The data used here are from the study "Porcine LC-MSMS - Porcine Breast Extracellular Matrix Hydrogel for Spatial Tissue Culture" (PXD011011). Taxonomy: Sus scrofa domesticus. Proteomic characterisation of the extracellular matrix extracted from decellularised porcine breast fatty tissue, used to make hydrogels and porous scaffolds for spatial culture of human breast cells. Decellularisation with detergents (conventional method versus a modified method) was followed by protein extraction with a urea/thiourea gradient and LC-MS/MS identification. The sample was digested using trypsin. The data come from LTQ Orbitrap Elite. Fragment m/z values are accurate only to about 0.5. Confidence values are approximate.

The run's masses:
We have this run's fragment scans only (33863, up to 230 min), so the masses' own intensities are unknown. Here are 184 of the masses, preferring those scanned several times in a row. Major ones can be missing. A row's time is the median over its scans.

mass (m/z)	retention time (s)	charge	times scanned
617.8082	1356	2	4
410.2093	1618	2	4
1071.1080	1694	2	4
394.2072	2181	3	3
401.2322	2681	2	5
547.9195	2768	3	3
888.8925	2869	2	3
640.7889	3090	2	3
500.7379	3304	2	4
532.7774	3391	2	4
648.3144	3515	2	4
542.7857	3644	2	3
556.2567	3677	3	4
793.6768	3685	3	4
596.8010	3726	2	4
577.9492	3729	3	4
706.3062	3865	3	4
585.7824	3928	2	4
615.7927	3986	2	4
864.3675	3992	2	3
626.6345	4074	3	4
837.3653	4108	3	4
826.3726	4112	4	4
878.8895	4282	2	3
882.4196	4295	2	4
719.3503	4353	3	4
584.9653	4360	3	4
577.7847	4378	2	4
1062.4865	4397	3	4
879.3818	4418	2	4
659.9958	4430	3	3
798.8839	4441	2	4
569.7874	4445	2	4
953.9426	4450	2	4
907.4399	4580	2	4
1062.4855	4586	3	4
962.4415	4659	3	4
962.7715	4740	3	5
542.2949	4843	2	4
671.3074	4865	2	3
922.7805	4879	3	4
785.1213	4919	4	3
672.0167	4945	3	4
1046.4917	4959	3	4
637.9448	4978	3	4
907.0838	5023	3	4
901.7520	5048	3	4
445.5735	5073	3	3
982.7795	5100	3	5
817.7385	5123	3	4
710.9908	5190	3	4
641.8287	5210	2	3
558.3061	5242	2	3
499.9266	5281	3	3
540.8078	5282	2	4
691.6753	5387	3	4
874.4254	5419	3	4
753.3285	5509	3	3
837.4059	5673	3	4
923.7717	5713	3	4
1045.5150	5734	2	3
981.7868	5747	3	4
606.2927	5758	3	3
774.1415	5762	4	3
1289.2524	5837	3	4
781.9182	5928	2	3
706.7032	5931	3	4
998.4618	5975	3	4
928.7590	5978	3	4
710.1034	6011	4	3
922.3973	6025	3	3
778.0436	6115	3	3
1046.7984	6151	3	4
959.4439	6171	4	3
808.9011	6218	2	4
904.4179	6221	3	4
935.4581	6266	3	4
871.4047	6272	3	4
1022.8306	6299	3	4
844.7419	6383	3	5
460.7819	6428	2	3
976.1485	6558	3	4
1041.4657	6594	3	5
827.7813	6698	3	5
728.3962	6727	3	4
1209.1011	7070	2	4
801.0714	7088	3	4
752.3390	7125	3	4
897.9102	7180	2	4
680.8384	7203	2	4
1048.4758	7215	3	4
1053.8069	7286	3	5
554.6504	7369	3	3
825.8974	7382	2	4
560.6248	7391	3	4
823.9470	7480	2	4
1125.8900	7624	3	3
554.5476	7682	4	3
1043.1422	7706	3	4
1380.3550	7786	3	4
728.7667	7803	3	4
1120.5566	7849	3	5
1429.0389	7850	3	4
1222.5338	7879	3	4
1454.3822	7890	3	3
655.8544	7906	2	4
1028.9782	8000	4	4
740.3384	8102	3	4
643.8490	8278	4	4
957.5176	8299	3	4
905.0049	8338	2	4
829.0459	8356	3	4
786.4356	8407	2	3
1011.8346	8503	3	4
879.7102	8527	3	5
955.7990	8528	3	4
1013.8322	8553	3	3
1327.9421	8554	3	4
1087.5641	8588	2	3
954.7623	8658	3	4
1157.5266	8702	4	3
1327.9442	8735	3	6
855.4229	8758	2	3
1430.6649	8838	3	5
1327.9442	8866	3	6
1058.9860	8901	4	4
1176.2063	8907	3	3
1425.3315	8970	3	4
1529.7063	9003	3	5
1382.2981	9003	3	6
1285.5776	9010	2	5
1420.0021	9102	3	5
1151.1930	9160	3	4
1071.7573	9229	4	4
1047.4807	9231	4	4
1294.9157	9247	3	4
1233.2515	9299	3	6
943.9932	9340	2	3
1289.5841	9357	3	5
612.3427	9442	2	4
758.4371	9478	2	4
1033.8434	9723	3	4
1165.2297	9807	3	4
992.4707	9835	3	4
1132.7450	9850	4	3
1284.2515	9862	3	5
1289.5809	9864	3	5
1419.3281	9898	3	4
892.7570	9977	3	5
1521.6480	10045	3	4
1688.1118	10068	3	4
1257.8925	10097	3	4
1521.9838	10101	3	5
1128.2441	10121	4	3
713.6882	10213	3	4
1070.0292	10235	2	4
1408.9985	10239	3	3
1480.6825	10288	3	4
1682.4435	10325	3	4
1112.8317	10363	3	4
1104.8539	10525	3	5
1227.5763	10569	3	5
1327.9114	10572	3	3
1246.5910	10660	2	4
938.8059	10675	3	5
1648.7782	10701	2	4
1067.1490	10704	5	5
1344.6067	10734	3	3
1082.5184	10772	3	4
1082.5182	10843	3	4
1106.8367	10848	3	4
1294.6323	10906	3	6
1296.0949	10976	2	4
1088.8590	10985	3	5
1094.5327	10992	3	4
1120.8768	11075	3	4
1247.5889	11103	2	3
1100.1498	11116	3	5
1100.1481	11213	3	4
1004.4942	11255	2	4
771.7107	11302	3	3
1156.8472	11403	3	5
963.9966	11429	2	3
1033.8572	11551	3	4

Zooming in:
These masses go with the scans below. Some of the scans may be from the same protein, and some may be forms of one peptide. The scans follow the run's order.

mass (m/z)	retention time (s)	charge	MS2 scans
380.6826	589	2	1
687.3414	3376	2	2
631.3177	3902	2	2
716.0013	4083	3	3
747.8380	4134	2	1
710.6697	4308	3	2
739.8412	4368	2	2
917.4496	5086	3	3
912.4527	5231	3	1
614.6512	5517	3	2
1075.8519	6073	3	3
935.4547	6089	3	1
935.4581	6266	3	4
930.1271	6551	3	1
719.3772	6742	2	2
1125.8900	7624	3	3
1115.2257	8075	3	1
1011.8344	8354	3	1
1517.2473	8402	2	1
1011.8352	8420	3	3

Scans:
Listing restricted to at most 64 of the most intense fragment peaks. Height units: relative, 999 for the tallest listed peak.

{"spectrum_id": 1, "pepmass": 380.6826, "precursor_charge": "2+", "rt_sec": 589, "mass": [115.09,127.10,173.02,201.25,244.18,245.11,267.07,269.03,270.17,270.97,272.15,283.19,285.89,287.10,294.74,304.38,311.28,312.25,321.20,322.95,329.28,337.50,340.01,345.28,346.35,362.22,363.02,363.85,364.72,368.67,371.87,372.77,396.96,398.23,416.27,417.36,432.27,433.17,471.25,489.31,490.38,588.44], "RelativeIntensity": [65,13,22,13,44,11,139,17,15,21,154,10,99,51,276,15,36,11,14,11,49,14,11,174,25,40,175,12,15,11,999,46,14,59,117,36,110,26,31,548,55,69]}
Fragment assignments: {"345.28": "y3", "432.27": "y4", "489.31": "y5", "588.44": "y6", "294.74": "y6^2", "173.02": "b2", "272.15": "b3", "329.28": "b4", "416.27": "b5", "471.25": "y5-18", "285.89": "y6-18^2", "311.28": "b4-18", "398.23": "b5-18", "244.18": "a3", "371.87": "p-18^2", "417.36": "b5 iso1", "433.17": "y4 iso1", "490.38": "y5 iso1"}
What it could be:
* GDVGSP[Oxidation]GR (0.70)
Source protein: Alpha2 chain of type I collagen (COL1A2, A0A1S7J1Y9), if the peptide is right

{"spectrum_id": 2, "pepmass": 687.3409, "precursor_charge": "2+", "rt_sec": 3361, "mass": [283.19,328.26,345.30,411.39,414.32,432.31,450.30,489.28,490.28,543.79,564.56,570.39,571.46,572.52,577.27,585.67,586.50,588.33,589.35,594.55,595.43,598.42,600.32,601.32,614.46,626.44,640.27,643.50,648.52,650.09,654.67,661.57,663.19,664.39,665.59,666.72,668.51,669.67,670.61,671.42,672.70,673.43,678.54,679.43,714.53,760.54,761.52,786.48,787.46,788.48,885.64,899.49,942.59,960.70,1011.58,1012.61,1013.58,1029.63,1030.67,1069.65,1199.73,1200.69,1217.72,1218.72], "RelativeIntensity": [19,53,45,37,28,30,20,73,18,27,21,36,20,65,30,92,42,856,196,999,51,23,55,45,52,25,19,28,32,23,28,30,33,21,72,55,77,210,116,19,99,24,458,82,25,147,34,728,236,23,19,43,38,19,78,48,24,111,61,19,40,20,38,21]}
Fragment assignments: {"432.31": "y4", "489.28": "y5", "588.33": "y6", "760.54": "y8", "594.55": "y12^2", "614.46": "b6", "671.42": "b7", "786.48": "b8", "942.59": "b10", "1199.73": "b13", "414.32": "y4-18", "570.39": "y6-18", "899.49": "y9-17", "1069.65": "y11-17", "585.67": "y12-18^2", "1029.63": "y10 or b11", "678.54": "p-18^2", "490.28": "y5 iso1", "589.35": "y6 iso1", "761.52": "y8 iso1", "787.46": "b8 iso1", "1200.69": "b13 iso1"}
What it could be:
* GETGLRGDVGSP[Oxidation]GR (0.70)
Source protein: Alpha2 chain of type I collagen (COL1A2, A0A1S7J1Y9), if the peptide is right

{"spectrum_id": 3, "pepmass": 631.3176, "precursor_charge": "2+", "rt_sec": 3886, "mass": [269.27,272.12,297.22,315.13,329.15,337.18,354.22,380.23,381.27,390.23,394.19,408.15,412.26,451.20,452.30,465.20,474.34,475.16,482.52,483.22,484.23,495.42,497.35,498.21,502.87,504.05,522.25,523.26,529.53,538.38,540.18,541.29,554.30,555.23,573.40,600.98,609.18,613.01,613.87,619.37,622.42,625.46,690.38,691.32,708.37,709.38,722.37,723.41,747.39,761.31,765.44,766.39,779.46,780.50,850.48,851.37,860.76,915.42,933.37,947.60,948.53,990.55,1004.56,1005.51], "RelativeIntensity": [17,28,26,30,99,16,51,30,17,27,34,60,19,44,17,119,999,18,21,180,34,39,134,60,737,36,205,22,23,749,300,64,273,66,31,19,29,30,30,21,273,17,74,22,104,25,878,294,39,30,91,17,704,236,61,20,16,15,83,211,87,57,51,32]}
Fragment assignments: {"272.12": "y2", "329.15": "y3", "497.35": "y5", "554.30": "y6", "722.37": "y8", "779.46": "y9", "390.23": "y9^2", "850.48": "y10", "947.60": "y11", "474.34": "y11^2", "1004.56": "y12", "502.87": "y12^2", "538.38": "y13^2", "315.13": "b4", "483.22": "b6", "540.18": "b7", "708.37": "b9", "765.44": "b10", "933.37": "b12", "990.55": "b13", "297.22": "b4-18", "394.19": "b5-18", "465.20": "b6-18", "522.25": "b7-18", "619.37": "b8-18", "690.38": "b9-18", "747.39": "b10-18", "915.42": "b12-18", "622.42": "p-18^2", "484.23": "b6 iso1", "498.21": "y5 iso1", "523.26": "b7-18 iso1", "541.29": "b7 iso1", "555.23": "y6 iso1", "691.32": "b9-18 iso1", "709.38": "b9 iso1", "723.41": "y8 iso1", "766.39": "b10 iso1", "780.50": "y9 iso1", "851.37": "y10 iso1", "948.53": "y11 iso1", "1005.51": "y12 iso1"}
What it could be:
* GEAGPAGPAGPAGPR (0.99)
Source protein: Alpha2 chain of type I collagen (COL1A2, A0A1S7J1Y9)

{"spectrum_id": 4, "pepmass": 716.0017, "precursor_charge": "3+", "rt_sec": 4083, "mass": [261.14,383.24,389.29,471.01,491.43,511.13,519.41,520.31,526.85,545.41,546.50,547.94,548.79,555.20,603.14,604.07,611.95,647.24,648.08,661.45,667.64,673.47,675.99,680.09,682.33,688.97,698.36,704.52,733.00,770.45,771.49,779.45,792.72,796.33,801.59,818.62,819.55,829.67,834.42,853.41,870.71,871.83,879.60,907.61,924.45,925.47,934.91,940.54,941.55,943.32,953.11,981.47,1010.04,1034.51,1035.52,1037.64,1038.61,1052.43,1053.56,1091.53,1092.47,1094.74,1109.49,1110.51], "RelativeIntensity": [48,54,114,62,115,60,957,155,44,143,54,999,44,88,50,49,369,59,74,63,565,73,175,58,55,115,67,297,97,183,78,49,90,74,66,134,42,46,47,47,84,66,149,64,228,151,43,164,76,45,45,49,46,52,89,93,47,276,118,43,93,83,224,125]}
Fragment assignments: {"261.14": "y3", "389.29": "y4", "545.41": "y6", "673.47": "y7", "770.45": "y8", "940.54": "y10", "1037.64": "y11", "519.41": "y11^2", "1094.74": "y12", "547.94": "y12^2", "611.95": "y13^2", "675.99": "y15^2", "733.00": "y16^2", "818.62": "y18^2", "953.11": "y21^2", "511.13": "b6", "682.33": "b8", "796.33": "b9", "853.41": "b10", "1052.43": "b12", "526.85": "b12^2", "1109.49": "b13", "555.20": "b13^2", "688.97": "b16^2", "801.59": "b18^2", "879.60": "b20^2", "1034.51": "b12-18", "1035.52": "b12-17", "1091.53": "b13-18", "1092.47": "b13-17", "870.71": "b20-18^2", "924.45": "b11 or y20^2", "546.50": "y6 iso1", "771.49": "y8 iso1", "941.55": "y10 iso1", "1038.61": "y11 iso1", "1053.56": "b12 iso1", "1110.51": "b13 iso1"}
What it could be:
* GAP[Oxidation]GPDGNNGAQGPP[Oxidation]GPQGVQGGK (0.70)
Source protein: Alpha2 chain of type I collagen (COL1A2, A0A1S7J1Y9), if the peptide is right

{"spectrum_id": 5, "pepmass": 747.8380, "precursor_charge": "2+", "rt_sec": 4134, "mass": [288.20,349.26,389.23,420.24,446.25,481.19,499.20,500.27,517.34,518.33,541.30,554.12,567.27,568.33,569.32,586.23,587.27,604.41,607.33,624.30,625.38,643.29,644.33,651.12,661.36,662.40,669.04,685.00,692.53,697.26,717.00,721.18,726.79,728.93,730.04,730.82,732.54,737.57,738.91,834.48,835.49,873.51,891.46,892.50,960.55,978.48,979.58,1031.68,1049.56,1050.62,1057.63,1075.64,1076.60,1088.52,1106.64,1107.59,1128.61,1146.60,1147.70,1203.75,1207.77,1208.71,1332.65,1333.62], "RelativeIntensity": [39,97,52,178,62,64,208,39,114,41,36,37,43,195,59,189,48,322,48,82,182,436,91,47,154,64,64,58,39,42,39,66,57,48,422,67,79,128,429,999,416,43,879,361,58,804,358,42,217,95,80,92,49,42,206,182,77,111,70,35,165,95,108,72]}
Fragment assignments: none made
What it could be: no reliable match

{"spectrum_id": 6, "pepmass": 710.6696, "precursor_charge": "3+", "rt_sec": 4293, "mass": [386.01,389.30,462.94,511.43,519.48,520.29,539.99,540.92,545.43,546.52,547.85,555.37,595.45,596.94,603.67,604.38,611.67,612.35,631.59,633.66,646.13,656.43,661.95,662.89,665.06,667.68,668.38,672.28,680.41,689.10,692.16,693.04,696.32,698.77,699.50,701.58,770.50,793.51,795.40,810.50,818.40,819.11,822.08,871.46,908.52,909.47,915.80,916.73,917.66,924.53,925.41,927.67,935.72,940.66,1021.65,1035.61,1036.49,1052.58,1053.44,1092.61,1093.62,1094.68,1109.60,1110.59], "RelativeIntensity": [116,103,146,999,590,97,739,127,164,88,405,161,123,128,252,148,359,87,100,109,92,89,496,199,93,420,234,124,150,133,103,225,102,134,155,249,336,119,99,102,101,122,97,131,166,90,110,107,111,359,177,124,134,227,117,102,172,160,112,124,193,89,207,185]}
Fragment assignments: none made
What it could be: not identified

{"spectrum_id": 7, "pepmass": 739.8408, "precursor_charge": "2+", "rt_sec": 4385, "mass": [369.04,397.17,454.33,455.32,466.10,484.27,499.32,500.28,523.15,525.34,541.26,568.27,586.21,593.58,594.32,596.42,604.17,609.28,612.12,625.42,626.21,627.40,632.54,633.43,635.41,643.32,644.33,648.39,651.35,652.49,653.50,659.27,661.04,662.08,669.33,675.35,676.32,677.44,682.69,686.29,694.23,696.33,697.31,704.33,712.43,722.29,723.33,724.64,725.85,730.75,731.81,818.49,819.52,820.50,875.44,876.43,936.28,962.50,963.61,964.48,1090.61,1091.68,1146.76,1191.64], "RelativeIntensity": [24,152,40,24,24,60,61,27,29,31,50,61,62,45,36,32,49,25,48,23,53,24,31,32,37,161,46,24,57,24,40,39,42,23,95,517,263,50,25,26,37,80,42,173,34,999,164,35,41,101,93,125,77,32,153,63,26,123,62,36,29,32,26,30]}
Fragment assignments: {"818.49": "y8", "875.44": "y9", "962.50": "y10", "1090.61": "y12", "1191.64": "y13", "604.17": "b7", "704.33": "y7-17", "499.32": "b6-18", "586.21": "b7-18", "643.32": "b8-18", "730.75": "p-18^2", "500.28": "b6-18 iso1", "644.33": "b8-18 iso1", "819.52": "y8 iso1", "876.43": "y9 iso1", "963.61": "y10 iso1"}
What it could be:
* TGETGASGPP[Oxidation]GFAGEK (0.35)
Source protein: Alpha2 chain of type I collagen (COL1A2, A0A1S7J1Y9), if the peptide is right

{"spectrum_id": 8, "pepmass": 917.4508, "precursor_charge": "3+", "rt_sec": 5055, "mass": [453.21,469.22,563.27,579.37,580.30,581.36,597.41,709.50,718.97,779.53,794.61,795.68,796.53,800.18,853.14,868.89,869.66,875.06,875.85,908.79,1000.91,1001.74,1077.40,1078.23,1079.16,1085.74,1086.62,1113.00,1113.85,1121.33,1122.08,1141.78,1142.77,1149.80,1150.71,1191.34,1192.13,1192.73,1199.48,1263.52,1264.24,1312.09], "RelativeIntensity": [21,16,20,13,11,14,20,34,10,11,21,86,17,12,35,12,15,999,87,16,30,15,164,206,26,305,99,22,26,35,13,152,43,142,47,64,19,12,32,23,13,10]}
Fragment assignments: {"709.50": "y16^2", "795.68": "y18^2", "1000.91": "y23^2", "1077.40": "y25^2", "1113.00": "y26^2", "1141.78": "y27^2", "1191.34": "y28^2", "794.61": "y28^3", "875.06": "y31^3", "597.41": "b8"}
What it could be:
* GAP[Oxidation]GAVGAPGPAGANGDRGEAGPAGPAGPAGPR (0.35)
Source protein: Alpha2 chain of type I collagen (COL1A2, A0A1S7J1Y9), if the peptide is right

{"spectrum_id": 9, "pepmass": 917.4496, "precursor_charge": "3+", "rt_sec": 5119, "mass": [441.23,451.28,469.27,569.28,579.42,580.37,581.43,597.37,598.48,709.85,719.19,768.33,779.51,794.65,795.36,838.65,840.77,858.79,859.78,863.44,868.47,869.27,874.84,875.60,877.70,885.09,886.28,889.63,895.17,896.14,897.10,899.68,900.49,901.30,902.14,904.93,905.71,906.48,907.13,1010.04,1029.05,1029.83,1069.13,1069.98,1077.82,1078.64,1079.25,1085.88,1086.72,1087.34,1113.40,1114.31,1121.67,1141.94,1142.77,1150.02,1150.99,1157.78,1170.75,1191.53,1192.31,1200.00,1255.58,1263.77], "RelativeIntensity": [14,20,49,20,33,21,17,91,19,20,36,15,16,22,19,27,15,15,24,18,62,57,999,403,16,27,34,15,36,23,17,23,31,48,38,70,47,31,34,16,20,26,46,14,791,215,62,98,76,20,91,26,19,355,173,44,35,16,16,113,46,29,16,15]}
Fragment assignments: {"1029.05": "y24^2", "1077.82": "y25^2", "1113.40": "y26^2", "1141.94": "y27^2", "1191.53": "y28^2", "874.84": "y31^3", "469.27": "b6", "597.37": "b8", "838.65": "b20^2", "598.48": "b8 iso1"}
What it could be:
* GAP[Oxidation]GAVGAPGPAGANGDRGEAGPAGPAGPAGPR (0.35)
Source protein: Alpha2 chain of type I collagen (COL1A2, A0A1S7J1Y9), if the peptide is right

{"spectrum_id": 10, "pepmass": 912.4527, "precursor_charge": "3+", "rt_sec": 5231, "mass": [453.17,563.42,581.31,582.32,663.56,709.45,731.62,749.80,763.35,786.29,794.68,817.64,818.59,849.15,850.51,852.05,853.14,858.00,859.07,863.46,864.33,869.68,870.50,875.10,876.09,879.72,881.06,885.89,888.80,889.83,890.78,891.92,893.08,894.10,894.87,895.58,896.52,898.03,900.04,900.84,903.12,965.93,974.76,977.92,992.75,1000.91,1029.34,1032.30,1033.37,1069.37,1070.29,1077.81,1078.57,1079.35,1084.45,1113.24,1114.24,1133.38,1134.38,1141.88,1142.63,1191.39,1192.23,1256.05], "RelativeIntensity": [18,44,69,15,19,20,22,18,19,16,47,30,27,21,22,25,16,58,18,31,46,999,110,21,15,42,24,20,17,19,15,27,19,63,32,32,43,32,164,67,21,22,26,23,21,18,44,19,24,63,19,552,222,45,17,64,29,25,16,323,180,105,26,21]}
Fragment assignments: {"850.51": "y10", "709.45": "y16^2", "1077.81": "y25^2", "1113.24": "y26^2", "1141.88": "y27^2", "1191.39": "y28^2", "869.68": "y31^3", "581.31": "b8", "582.32": "b8 iso1"}
What it could be:
* GAPGAVGAPGPAGANGDRGEAGPAGPAGPAGPR via the M+1 peak (0.70)
* GAPGAVGAPGPAGAN[Deamidated]GDRGEAGPAGPAGPAGPR (0.15)
Source protein: Alpha2 chain of type I collagen (COL1A2, A0A1S7J1Y9)

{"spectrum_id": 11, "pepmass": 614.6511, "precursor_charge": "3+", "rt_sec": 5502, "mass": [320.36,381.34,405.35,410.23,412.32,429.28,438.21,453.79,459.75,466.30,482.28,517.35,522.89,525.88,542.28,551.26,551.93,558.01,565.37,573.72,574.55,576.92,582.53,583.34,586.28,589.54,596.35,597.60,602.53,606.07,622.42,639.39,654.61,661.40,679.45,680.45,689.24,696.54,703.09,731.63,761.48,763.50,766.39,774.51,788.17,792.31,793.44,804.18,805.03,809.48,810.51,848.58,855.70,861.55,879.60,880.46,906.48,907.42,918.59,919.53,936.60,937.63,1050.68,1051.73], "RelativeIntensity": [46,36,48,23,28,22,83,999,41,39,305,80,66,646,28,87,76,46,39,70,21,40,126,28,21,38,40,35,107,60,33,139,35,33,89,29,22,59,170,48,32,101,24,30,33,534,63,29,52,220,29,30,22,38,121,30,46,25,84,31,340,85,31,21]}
Fragment assignments: {"429.28": "y5", "542.28": "y6", "639.39": "y7", "696.54": "y8", "809.48": "y9", "906.48": "y10", "453.79": "y10^2", "482.28": "y11^2", "1050.68": "y12", "525.88": "y12^2", "582.53": "y13^2", "654.61": "y15^2", "703.09": "y16^2", "731.63": "y17^2", "788.17": "y18^2", "381.34": "b4", "438.21": "b5", "679.45": "b8", "792.31": "b9", "879.60": "b10", "936.60": "b11", "602.53": "b14^2", "661.40": "b8-18", "774.51": "b9-18", "918.59": "b11-18", "680.45": "b8 iso1", "793.44": "b9 iso1", "810.51": "y9 iso1", "880.46": "b10 iso1", "907.42": "y10 iso1", "919.53": "b11-18 iso1", "937.63": "b11 iso1", "1051.73": "y12 iso1"}
What it could be:
* IGPP[Oxidation]GPSGISGPP[Oxidation]GPP[Oxidation]GPAGK (0.70)
Source protein: Alpha2 chain of type I collagen (COL1A2, A0A1S7J1Y9), if the peptide is right

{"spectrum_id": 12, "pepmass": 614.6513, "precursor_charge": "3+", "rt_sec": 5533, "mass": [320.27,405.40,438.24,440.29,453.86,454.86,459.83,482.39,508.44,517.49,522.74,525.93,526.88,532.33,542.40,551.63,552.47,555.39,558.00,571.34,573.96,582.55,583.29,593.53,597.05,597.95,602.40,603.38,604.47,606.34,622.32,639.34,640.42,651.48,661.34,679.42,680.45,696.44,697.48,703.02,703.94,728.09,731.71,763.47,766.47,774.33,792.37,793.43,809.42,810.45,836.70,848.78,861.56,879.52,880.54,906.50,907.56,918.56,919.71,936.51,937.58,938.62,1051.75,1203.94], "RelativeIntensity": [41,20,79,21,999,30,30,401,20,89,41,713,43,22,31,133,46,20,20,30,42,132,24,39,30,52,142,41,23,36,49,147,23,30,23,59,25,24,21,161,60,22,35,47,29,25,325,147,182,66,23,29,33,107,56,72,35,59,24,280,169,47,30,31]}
Fragment assignments: {"542.40": "y6", "639.34": "y7", "696.44": "y8", "809.42": "y9", "906.50": "y10", "453.86": "y10^2", "482.39": "y11^2", "525.93": "y12^2", "582.55": "y13^2", "703.02": "y16^2", "438.24": "b5", "792.37": "b9", "879.52": "b10", "440.29": "b10^2", "936.51": "b11", "517.49": "b12^2", "661.34": "b8-18", "640.42": "y7 iso1", "793.43": "b9 iso1", "810.45": "y9 iso1", "880.54": "b10 iso1", "907.56": "y10 iso1", "937.58": "b11 iso1"}
What it could be:
* IGPP[Oxidation]GPSGISGPP[Oxidation]GPP[Oxidation]GPAGK (0.60)
* IGPP[Oxidation]GPSGISGPP[Oxidation]GPPGP[Oxidation]AGK (0.05)
Source protein: Alpha2 chain of type I collagen (COL1A2, A0A1S7J1Y9), if the peptide is right

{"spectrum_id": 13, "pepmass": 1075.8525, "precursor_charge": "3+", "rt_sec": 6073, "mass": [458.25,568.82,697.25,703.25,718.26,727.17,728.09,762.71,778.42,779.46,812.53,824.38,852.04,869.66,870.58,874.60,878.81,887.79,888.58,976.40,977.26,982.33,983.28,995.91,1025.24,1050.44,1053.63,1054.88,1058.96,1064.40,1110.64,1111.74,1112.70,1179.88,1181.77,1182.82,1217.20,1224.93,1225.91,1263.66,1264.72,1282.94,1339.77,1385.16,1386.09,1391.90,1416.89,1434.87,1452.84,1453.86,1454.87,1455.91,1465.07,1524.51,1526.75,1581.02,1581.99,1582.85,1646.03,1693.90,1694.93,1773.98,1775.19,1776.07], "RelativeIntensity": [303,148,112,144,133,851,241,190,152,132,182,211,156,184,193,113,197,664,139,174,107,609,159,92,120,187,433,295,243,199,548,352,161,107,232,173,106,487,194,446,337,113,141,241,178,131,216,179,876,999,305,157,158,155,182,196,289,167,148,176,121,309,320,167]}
Fragment assignments: {"458.25": "y4", "812.53": "y8", "869.66": "y9", "1053.63": "y11", "1110.64": "y12", "1181.77": "y13", "1339.77": "y15", "1452.84": "y16", "727.17": "y16^2", "762.71": "y17^2", "1693.90": "y19", "982.33": "y22^2", "1224.93": "y27^2", "995.91": "y33^3", "778.42": "b9", "1263.66": "b14", "852.04": "b19^2", "1773.98": "b20", "1058.96": "b24^2", "1434.87": "y16-18", "887.79": "b20^2 or y29^3", "1111.74": "y12 iso1", "1182.82": "y13 iso1", "1264.72": "b14 iso1", "1694.93": "y19 iso1"}
What it could be:
* GPSGPP[Oxidation]GPDGNKGEP[Oxidation]GVLGAP[Oxidation]GTAGPSGPSGLPGER (0.30)
Source protein: Alpha2 chain of type I collagen (COL1A2, A0A1S7J1Y9), if the peptide is right

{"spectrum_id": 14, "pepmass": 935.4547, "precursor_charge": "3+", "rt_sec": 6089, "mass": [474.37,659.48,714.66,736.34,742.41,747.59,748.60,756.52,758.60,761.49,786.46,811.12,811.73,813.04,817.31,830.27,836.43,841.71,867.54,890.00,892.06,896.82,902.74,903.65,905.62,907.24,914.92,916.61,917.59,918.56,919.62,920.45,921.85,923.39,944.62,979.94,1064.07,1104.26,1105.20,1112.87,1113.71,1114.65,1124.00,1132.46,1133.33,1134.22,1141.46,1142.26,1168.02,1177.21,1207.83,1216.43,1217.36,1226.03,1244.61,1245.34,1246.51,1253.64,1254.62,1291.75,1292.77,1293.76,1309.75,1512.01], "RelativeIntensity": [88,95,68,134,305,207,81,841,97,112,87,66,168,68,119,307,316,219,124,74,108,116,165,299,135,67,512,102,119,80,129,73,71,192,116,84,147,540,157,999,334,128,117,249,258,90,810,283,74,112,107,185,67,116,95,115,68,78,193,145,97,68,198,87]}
Fragment assignments: {"474.37": "y4", "659.48": "y6", "758.60": "y7", "944.62": "y9", "1244.61": "y13", "756.52": "y16^2", "813.04": "y17^2", "841.71": "y18^2", "905.62": "y19^2", "1104.26": "y23^2", "1133.33": "y24^2", "1309.75": "y28^2", "916.61": "y29^3", "747.59": "y16-18^2", "830.27": "b10-18", "921.85": "b21-18^2"}
What it could be:
* GEQGPAGPPGFQGLP[Oxidation]GPAGTAGEVGKP[Oxidation]GER (0.35)
Source protein: Alpha2 chain of type I collagen (COL1A2, A0A1S7J1Y9), if the peptide is right

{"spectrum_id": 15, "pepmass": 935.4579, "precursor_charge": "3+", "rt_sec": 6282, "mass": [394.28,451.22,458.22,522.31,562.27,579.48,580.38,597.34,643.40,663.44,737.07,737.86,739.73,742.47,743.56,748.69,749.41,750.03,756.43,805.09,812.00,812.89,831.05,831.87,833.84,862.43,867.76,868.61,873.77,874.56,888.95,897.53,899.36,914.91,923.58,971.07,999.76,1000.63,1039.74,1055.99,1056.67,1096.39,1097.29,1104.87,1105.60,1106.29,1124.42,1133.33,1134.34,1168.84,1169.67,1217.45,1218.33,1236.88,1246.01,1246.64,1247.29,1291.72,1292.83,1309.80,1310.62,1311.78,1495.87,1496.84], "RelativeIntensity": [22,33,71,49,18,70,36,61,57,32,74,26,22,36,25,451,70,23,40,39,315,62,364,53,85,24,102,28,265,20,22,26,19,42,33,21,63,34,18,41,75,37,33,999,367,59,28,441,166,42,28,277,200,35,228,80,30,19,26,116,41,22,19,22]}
Fragment assignments: {"458.22": "y4", "643.40": "y6", "742.47": "y7", "663.44": "y14^2", "1495.87": "y16", "748.69": "y16^2", "805.09": "y17^2", "833.84": "y18^2", "897.53": "y19^2", "971.07": "y20^2", "1055.99": "y22^2", "1104.87": "y23^2", "1133.33": "y24^2", "1168.84": "y25^2", "1217.45": "y26^2", "812.00": "y26^3", "1246.01": "y27^2", "831.05": "y27^3", "873.77": "y28^3", "597.34": "b7", "867.76": "y28-18^3", "451.22": "b5-18", "522.31": "b6-18", "1309.80": "y28^2 or b14", "1496.84": "y16 iso1"}
What it could be:
* GEQGPAGPP[Oxidation]GFQGLP[Oxidation]GPAGTAGEVGKPGER (0.70)
Source protein: Alpha2 chain of type I collagen (COL1A2, A0A1S7J1Y9), if the peptide is right

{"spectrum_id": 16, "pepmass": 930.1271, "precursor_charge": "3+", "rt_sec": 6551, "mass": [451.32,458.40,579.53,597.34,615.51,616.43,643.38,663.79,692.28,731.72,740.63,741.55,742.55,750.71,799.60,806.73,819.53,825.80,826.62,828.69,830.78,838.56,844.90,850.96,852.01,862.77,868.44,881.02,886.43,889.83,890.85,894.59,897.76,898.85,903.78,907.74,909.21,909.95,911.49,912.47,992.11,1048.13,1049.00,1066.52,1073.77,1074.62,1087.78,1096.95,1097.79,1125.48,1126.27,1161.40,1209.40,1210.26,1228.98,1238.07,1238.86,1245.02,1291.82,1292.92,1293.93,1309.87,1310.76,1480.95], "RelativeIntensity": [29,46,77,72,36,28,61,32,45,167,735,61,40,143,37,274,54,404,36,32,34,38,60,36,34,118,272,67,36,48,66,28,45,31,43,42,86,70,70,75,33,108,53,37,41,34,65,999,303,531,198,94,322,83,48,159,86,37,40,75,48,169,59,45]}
Fragment assignments: {"458.40": "y4", "643.38": "y6", "740.63": "y16^2", "1048.13": "y22^2", "1096.95": "y23^2", "1125.48": "y24^2", "750.71": "y24^3", "1209.40": "y26^2", "806.73": "y26^3", "1238.07": "y27^2", "868.44": "y28^3", "597.34": "b7", "1309.87": "b14", "844.90": "b19^2", "825.80": "y18^2 or y27^3", "1310.76": "b14 iso1"}
What it could be:
* GEQGPAGPP[Oxidation]GFQGLPGPAGTAGEVGKPGER (0.70)
Source protein: Alpha2 chain of type I collagen (COL1A2, A0A1S7J1Y9), if the peptide is right

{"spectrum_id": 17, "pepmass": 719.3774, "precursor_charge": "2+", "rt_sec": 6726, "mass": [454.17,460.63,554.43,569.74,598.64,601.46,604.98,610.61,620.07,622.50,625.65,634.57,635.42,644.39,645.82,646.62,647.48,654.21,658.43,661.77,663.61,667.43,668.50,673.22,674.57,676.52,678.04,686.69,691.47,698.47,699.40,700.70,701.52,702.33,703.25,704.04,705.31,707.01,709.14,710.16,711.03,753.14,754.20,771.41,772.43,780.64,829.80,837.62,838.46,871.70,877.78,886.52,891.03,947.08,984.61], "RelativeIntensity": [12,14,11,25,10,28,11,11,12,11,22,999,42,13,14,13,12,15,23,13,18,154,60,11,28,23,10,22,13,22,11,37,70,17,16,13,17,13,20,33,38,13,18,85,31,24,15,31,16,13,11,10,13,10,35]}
Fragment assignments: {"667.43": "y7", "780.64": "y8", "837.62": "y9", "984.61": "y10", "634.57": "y13^2", "601.46": "b6", "658.43": "b7", "771.41": "b8", "668.50": "y7 iso1", "772.43": "b8 iso1", "838.46": "y9 iso1"}
What it could be:
* GIPGEFGLP[Oxidation]GPAGPR (0.35)
Source protein: Alpha2 chain of type I collagen (COL1A2, A0A1S7J1Y9), if the peptide is right

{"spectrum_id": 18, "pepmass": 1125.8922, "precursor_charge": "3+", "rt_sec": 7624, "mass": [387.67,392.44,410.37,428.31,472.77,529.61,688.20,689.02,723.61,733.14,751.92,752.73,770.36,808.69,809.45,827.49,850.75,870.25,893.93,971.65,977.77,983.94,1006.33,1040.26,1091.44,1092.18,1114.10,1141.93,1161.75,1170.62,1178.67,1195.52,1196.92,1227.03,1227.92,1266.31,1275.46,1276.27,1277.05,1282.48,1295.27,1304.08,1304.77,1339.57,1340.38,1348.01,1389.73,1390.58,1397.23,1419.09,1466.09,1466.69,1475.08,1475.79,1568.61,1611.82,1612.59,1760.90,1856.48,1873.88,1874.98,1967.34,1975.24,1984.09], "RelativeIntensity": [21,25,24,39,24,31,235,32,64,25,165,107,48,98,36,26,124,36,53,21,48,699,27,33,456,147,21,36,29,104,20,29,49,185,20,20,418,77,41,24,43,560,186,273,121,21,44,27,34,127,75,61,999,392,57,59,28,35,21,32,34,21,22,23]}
Fragment assignments: {"387.67": "y7^2", "472.77": "y9^2", "688.20": "y13^2", "723.61": "y14^2", "751.92": "y15^2", "808.69": "y16^2", "1006.33": "y20^2", "1091.44": "y22^2", "1141.93": "y23^2", "1227.03": "y25^2", "1275.46": "y26^2", "850.75": "y26^3", "1304.08": "y27^2", "1339.57": "y28^2", "1389.73": "y29^2", "1475.08": "y31^2", "983.94": "y31^3", "428.31": "b5", "770.36": "b9", "827.49": "b10", "1195.52": "b14", "1760.90": "b20", "1873.88": "b21", "1266.31": "y26-18^2", "1874.98": "b21 iso1"}
What it could be:
* GPSGEP[Oxidation]GTAGPP[Oxidation]GTP[Oxidation]GPQGILGAP[Oxidation]GFLGLP[Oxidation]GSRGER (0.35)
Source protein: Alpha2 chain of type I collagen (COL1A2, A0A1S7J1Y9), if the peptide is right

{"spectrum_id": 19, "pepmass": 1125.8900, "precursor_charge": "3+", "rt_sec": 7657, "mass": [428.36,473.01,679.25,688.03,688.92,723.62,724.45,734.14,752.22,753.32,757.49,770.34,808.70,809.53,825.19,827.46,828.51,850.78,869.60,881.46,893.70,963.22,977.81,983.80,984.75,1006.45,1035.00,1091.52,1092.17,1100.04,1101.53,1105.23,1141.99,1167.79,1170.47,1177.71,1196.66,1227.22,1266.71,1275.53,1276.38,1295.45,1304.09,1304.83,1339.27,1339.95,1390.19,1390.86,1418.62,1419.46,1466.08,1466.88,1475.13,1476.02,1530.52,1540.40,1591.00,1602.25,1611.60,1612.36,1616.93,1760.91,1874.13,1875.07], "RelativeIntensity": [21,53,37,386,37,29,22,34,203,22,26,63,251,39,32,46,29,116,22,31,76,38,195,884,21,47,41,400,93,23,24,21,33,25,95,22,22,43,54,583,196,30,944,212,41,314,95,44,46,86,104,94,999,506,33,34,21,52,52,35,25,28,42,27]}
Fragment assignments: {"688.03": "y13^2", "723.62": "y14^2", "808.70": "y16^2", "893.70": "y18^2", "1091.52": "y22^2", "1170.47": "y24^2", "1275.53": "y26^2", "850.78": "y26^3", "1304.09": "y27^2", "1339.27": "y28^2", "1390.19": "y29^2", "1475.13": "y31^2", "983.80": "y31^3", "1611.60": "y34^2", "428.36": "b5", "770.34": "b9", "827.46": "b10", "1760.91": "b20", "1602.25": "y34-18^2", "752.22": "b9-18 or y15^2", "1466.08": "y31-18^2 or y31-17^2", "828.51": "b10 iso1"}
What it could be:
* GPSGEP[Oxidation]GTAGPP[Oxidation]GTP[Oxidation]GPQGILGAP[Oxidation]GFLGLP[Oxidation]GSRGER (0.70)
Source protein: Alpha2 chain of type I collagen (COL1A2, A0A1S7J1Y9), if the peptide is right

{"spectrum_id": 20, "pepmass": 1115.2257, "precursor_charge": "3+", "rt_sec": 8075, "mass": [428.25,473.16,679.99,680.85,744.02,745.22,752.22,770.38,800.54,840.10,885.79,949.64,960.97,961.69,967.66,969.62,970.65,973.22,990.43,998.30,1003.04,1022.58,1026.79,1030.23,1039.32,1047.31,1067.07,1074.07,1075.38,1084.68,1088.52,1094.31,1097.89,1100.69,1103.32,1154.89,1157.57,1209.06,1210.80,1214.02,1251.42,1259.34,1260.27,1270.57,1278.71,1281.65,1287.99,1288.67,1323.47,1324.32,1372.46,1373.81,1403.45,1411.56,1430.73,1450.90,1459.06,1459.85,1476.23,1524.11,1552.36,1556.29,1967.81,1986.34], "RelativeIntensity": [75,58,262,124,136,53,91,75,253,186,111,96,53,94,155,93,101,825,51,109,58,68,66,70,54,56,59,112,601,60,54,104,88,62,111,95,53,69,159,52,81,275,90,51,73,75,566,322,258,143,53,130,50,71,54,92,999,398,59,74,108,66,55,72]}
Fragment assignments: {"679.99": "y13^2", "744.02": "y15^2", "800.54": "y16^2", "885.79": "y18^2", "949.64": "y19^2", "998.30": "y20^2", "1026.79": "y21^2", "1075.38": "y22^2", "1210.80": "y25^2", "1259.34": "y26^2", "840.10": "y26^3", "1287.99": "y27^2", "1323.47": "y28^2", "1373.81": "y29^2", "1459.06": "y31^2", "973.22": "y31^3", "428.25": "b5", "770.38": "b9", "1094.31": "b13", "1278.71": "y27-18^2", "752.22": "b9-18"}
What it could be:
* GPSGEP[Oxidation]GTAGPP[Oxidation]GTPGPQGILGAPGFLGLP[Oxidation]GSRGER (0.20)
* GPSGEP[Oxidation]GTAGPP[Oxidation]GTPGPQGILGAP[Oxidation]GFLGLPGSRGER (0.20)
Source protein: Alpha2 chain of type I collagen (COL1A2, A0A1S7J1Y9), if the peptide is right

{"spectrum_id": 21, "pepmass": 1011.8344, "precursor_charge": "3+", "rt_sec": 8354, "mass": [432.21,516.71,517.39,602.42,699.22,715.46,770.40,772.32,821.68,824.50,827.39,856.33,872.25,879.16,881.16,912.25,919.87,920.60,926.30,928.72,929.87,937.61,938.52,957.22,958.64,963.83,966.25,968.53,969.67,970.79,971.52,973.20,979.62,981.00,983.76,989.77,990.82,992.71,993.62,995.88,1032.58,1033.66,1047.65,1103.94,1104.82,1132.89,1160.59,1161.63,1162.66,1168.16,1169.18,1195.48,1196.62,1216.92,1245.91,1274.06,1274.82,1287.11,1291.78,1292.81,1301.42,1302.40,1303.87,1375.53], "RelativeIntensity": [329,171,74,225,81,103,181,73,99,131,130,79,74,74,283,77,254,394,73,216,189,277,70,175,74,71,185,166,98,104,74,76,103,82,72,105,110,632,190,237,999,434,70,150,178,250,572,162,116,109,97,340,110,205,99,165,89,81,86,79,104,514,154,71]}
Fragment assignments: {"432.21": "y4", "602.42": "y6", "715.46": "y7", "1032.58": "y10", "1160.59": "y12", "970.79": "y20^2", "1132.89": "y24^2", "1168.16": "y25^2", "1303.87": "y28^2", "699.22": "b8", "770.40": "b9", "827.39": "b10", "1195.48": "b14", "824.50": "b19^2", "881.16": "b20^2", "937.61": "b21^2", "966.25": "b22^2", "1216.92": "b27^2", "928.72": "b21-18^2", "957.22": "b22-18^2", "992.71": "b23-18^2", "1033.66": "y10 iso1", "1161.63": "y12 iso1", "1196.62": "b14 iso1"}
What it could be:
* GPSGEP[Oxidation]GTAGPP[Oxidation]GTP[Oxidation]GPQGILGAP[Oxidation]GFLGLP[Oxidation]GSR (0.25)
* GPSGEP[Oxidation]GTAGP[Oxidation]PGTP[Oxidation]GPQGILGAP[Oxidation]GFLGLP[Oxidation]GSR (0.05)
Source protein: Alpha2 chain of type I collagen (COL1A2, A0A1S7J1Y9), if the peptide is right

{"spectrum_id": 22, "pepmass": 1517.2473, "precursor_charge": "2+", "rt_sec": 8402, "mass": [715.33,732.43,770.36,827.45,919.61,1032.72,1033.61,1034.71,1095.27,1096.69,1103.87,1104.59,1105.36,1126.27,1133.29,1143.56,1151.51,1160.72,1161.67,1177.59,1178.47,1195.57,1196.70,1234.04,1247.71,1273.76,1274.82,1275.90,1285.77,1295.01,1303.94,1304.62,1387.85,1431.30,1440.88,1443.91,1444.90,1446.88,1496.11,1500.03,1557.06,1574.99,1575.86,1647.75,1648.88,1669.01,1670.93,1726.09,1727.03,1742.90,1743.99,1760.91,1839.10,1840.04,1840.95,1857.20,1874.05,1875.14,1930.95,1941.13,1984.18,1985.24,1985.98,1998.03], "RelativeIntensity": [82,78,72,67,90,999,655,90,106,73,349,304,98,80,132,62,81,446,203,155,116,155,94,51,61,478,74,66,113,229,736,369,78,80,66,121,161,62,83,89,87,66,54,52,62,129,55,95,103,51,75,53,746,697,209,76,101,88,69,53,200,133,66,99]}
Fragment assignments: {"919.61": "y9", "1032.72": "y10", "1103.87": "y11", "1160.72": "y12", "1273.76": "y13", "1443.91": "y15", "1669.01": "y17", "1726.09": "y18", "1839.10": "y19", "1303.94": "y28^2", "770.36": "b9", "827.45": "b10", "1195.57": "b14", "1647.75": "b19", "1760.91": "b20", "1874.05": "b21", "1930.95": "b22", "1095.27": "y23-18^2", "1387.85": "y30-18^2", "1431.30": "y31-18^2", "1177.59": "b14-18", "1742.90": "b20-18", "1743.99": "b20-17", "1984.18": "b23-18", "1033.61": "y10 iso1", "1161.67": "y12 iso1", "1178.47": "b14-18 iso1", "1196.70": "b14 iso1", "1274.82": "y13 iso1", "1648.88": "b19 iso1", "1727.03": "y18 iso1", "1840.04": "y19 iso1", "1875.14": "b21 iso1", "1985.24": "b23-18 iso1"}
What it could be:
* GPSGEP[Oxidation]GTAGPP[Oxidation]GTP[Oxidation]GPQGILGAP[Oxidation]GFLGLP[Oxidation]GSR (0.35)
Source protein: Alpha2 chain of type I collagen (COL1A2, A0A1S7J1Y9), if the peptide is right

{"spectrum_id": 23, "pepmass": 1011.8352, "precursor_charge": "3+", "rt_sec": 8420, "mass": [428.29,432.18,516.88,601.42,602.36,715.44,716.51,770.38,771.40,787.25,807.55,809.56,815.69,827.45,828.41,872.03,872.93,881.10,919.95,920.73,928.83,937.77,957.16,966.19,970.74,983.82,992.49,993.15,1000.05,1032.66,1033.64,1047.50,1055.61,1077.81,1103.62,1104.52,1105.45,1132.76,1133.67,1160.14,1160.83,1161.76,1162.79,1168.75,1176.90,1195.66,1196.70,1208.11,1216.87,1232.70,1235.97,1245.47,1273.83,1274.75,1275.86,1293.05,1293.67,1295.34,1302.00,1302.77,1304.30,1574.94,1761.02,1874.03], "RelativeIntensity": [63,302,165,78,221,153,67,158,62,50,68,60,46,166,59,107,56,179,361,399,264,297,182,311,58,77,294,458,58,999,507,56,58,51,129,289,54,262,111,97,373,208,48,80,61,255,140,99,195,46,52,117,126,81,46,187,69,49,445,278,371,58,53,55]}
Fragment assignments: {"432.18": "y4", "602.36": "y6", "715.44": "y7", "1032.66": "y10", "516.88": "y10^2", "1103.62": "y11", "1160.83": "y12", "1273.83": "y13", "919.95": "y19^2", "970.74": "y20^2", "1055.61": "y22^2", "1104.52": "y23^2", "1132.76": "y24^2", "428.29": "b5", "770.38": "b9", "827.45": "b10", "1195.66": "b14", "1761.02": "b20", "881.10": "b20^2", "1874.03": "b21", "937.77": "b21^2", "966.19": "b22^2", "1160.14": "b26^2", "1216.87": "b27^2", "1245.47": "b28^2", "1302.00": "b29^2", "809.56": "b10-18", "815.69": "b19-18^2", "872.03": "b20-18^2", "928.83": "b21-18^2", "957.16": "b22-18^2", "992.49": "b23-18^2", "1077.81": "b25-18^2", "1293.05": "b29-18^2", "716.51": "y7 iso1", "771.40": "b9 iso1", "828.41": "b10 iso1", "1033.64": "y10 iso1", "1161.76": "y12 iso1", "1196.70": "b14 iso1", "1274.75": "y13 iso1"}
What it could be:
* GPSGEP[Oxidation]GTAGPP[Oxidation]GTP[Oxidation]GPQGILGAP[Oxidation]GFLGLP[Oxidation]GSR (0.30)
Source protein: Alpha2 chain of type I collagen (COL1A2, A0A1S7J1Y9), if the peptide is right

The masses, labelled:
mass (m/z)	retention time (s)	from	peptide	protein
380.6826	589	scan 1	GDVGSP[Oxidation]GR (uncertain)	COL1A2, if the peptide is right
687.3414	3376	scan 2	GETGLRGDVGSP[Oxidation]GR (uncertain)	COL1A2, if the peptide is right
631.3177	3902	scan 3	GEAGPAGPAGPAGPR	COL1A2
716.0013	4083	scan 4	GAP[Oxidation]GPDGNNGAQGPP[Oxidation]GPQGVQGGK (uncertain)	COL1A2, if the peptide is right
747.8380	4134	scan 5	unknown	-
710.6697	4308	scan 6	unknown	-
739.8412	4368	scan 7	TGETGASGPP[Oxidation]GFAGEK (only a guess)	COL1A2, if the peptide is right
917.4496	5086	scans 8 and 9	GAP[Oxidation]GAVGAPGPAGANGDRGEAGPAGPAGPAGPR (only a guess)	COL1A2, if the peptide is right
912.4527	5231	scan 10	GAPGAVGAPGPAGANGDRGEAGPAGPAGPAGPR via the M+1 peak (uncertain)	COL1A2
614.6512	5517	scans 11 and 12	IGPP[Oxidation]GPSGISGPP[Oxidation]GPP[Oxidation]GPAGK (uncertain)	COL1A2, if the peptide is right
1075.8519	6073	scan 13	GPSGPP[Oxidation]GPDGNKGEP[Oxidation]GVLGAP[Oxidation]GTAGPSGPSGLPGER (only a guess)	COL1A2, if the peptide is right
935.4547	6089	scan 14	GEQGPAGPPGFQGLP[Oxidation]GPAGTAGEVGKP[Oxidation]GER (only a guess)	COL1A2, if the peptide is right
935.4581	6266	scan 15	GEQGPAGPP[Oxidation]GFQGLP[Oxidation]GPAGTAGEVGKPGER (uncertain)	COL1A2, if the peptide is right
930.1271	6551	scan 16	GEQGPAGPP[Oxidation]GFQGLPGPAGTAGEVGKPGER (uncertain)	COL1A2, if the peptide is right
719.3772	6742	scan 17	GIPGEFGLP[Oxidation]GPAGPR (only a guess)	COL1A2, if the peptide is right
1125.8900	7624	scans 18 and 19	GPSGEP[Oxidation]GTAGPP[Oxidation]GTP[Oxidation]GPQGILGAP[Oxidation]GFLGLP[Oxidation]GSRGER (uncertain)	COL1A2, if the peptide is right
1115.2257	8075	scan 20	GPSGEP[Oxidation]GTAGPP[Oxidation]GTPGPQGILGAPGFLGLP[Oxidation]GSRGER (only a guess)	COL1A2, if the peptide is right
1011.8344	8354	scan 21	GPSGEP[Oxidation]GTAGPP[Oxidation]GTP[Oxidation]GPQGILGAP[Oxidation]GFLGLP[Oxidation]GSR (only a guess)	COL1A2, if the peptide is right
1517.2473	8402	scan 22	GPSGEP[Oxidation]GTAGPP[Oxidation]GTP[Oxidation]GPQGILGAP[Oxidation]GFLGLP[Oxidation]GSR (only a guess)	COL1A2, if the peptide is right
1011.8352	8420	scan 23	GPSGEP[Oxidation]GTAGPP[Oxidation]GTP[Oxidation]GPQGILGAP[Oxidation]GFLGLP[Oxidation]GSR (only a guess)	COL1A2, if the peptide is right

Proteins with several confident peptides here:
- Scans 3 and 10: 2 peptides of Alpha2 chain of type I collagen (COL1A2, A0A1S7J1Y9). These scans cover residues 676-708 of its 1366 residues. Scans 1, 2, 4, 7, 8, 9, 11, 12, 13, 14, 15, 16, 17, 18, 19, 20, 21, 22 and 23 may belong here too.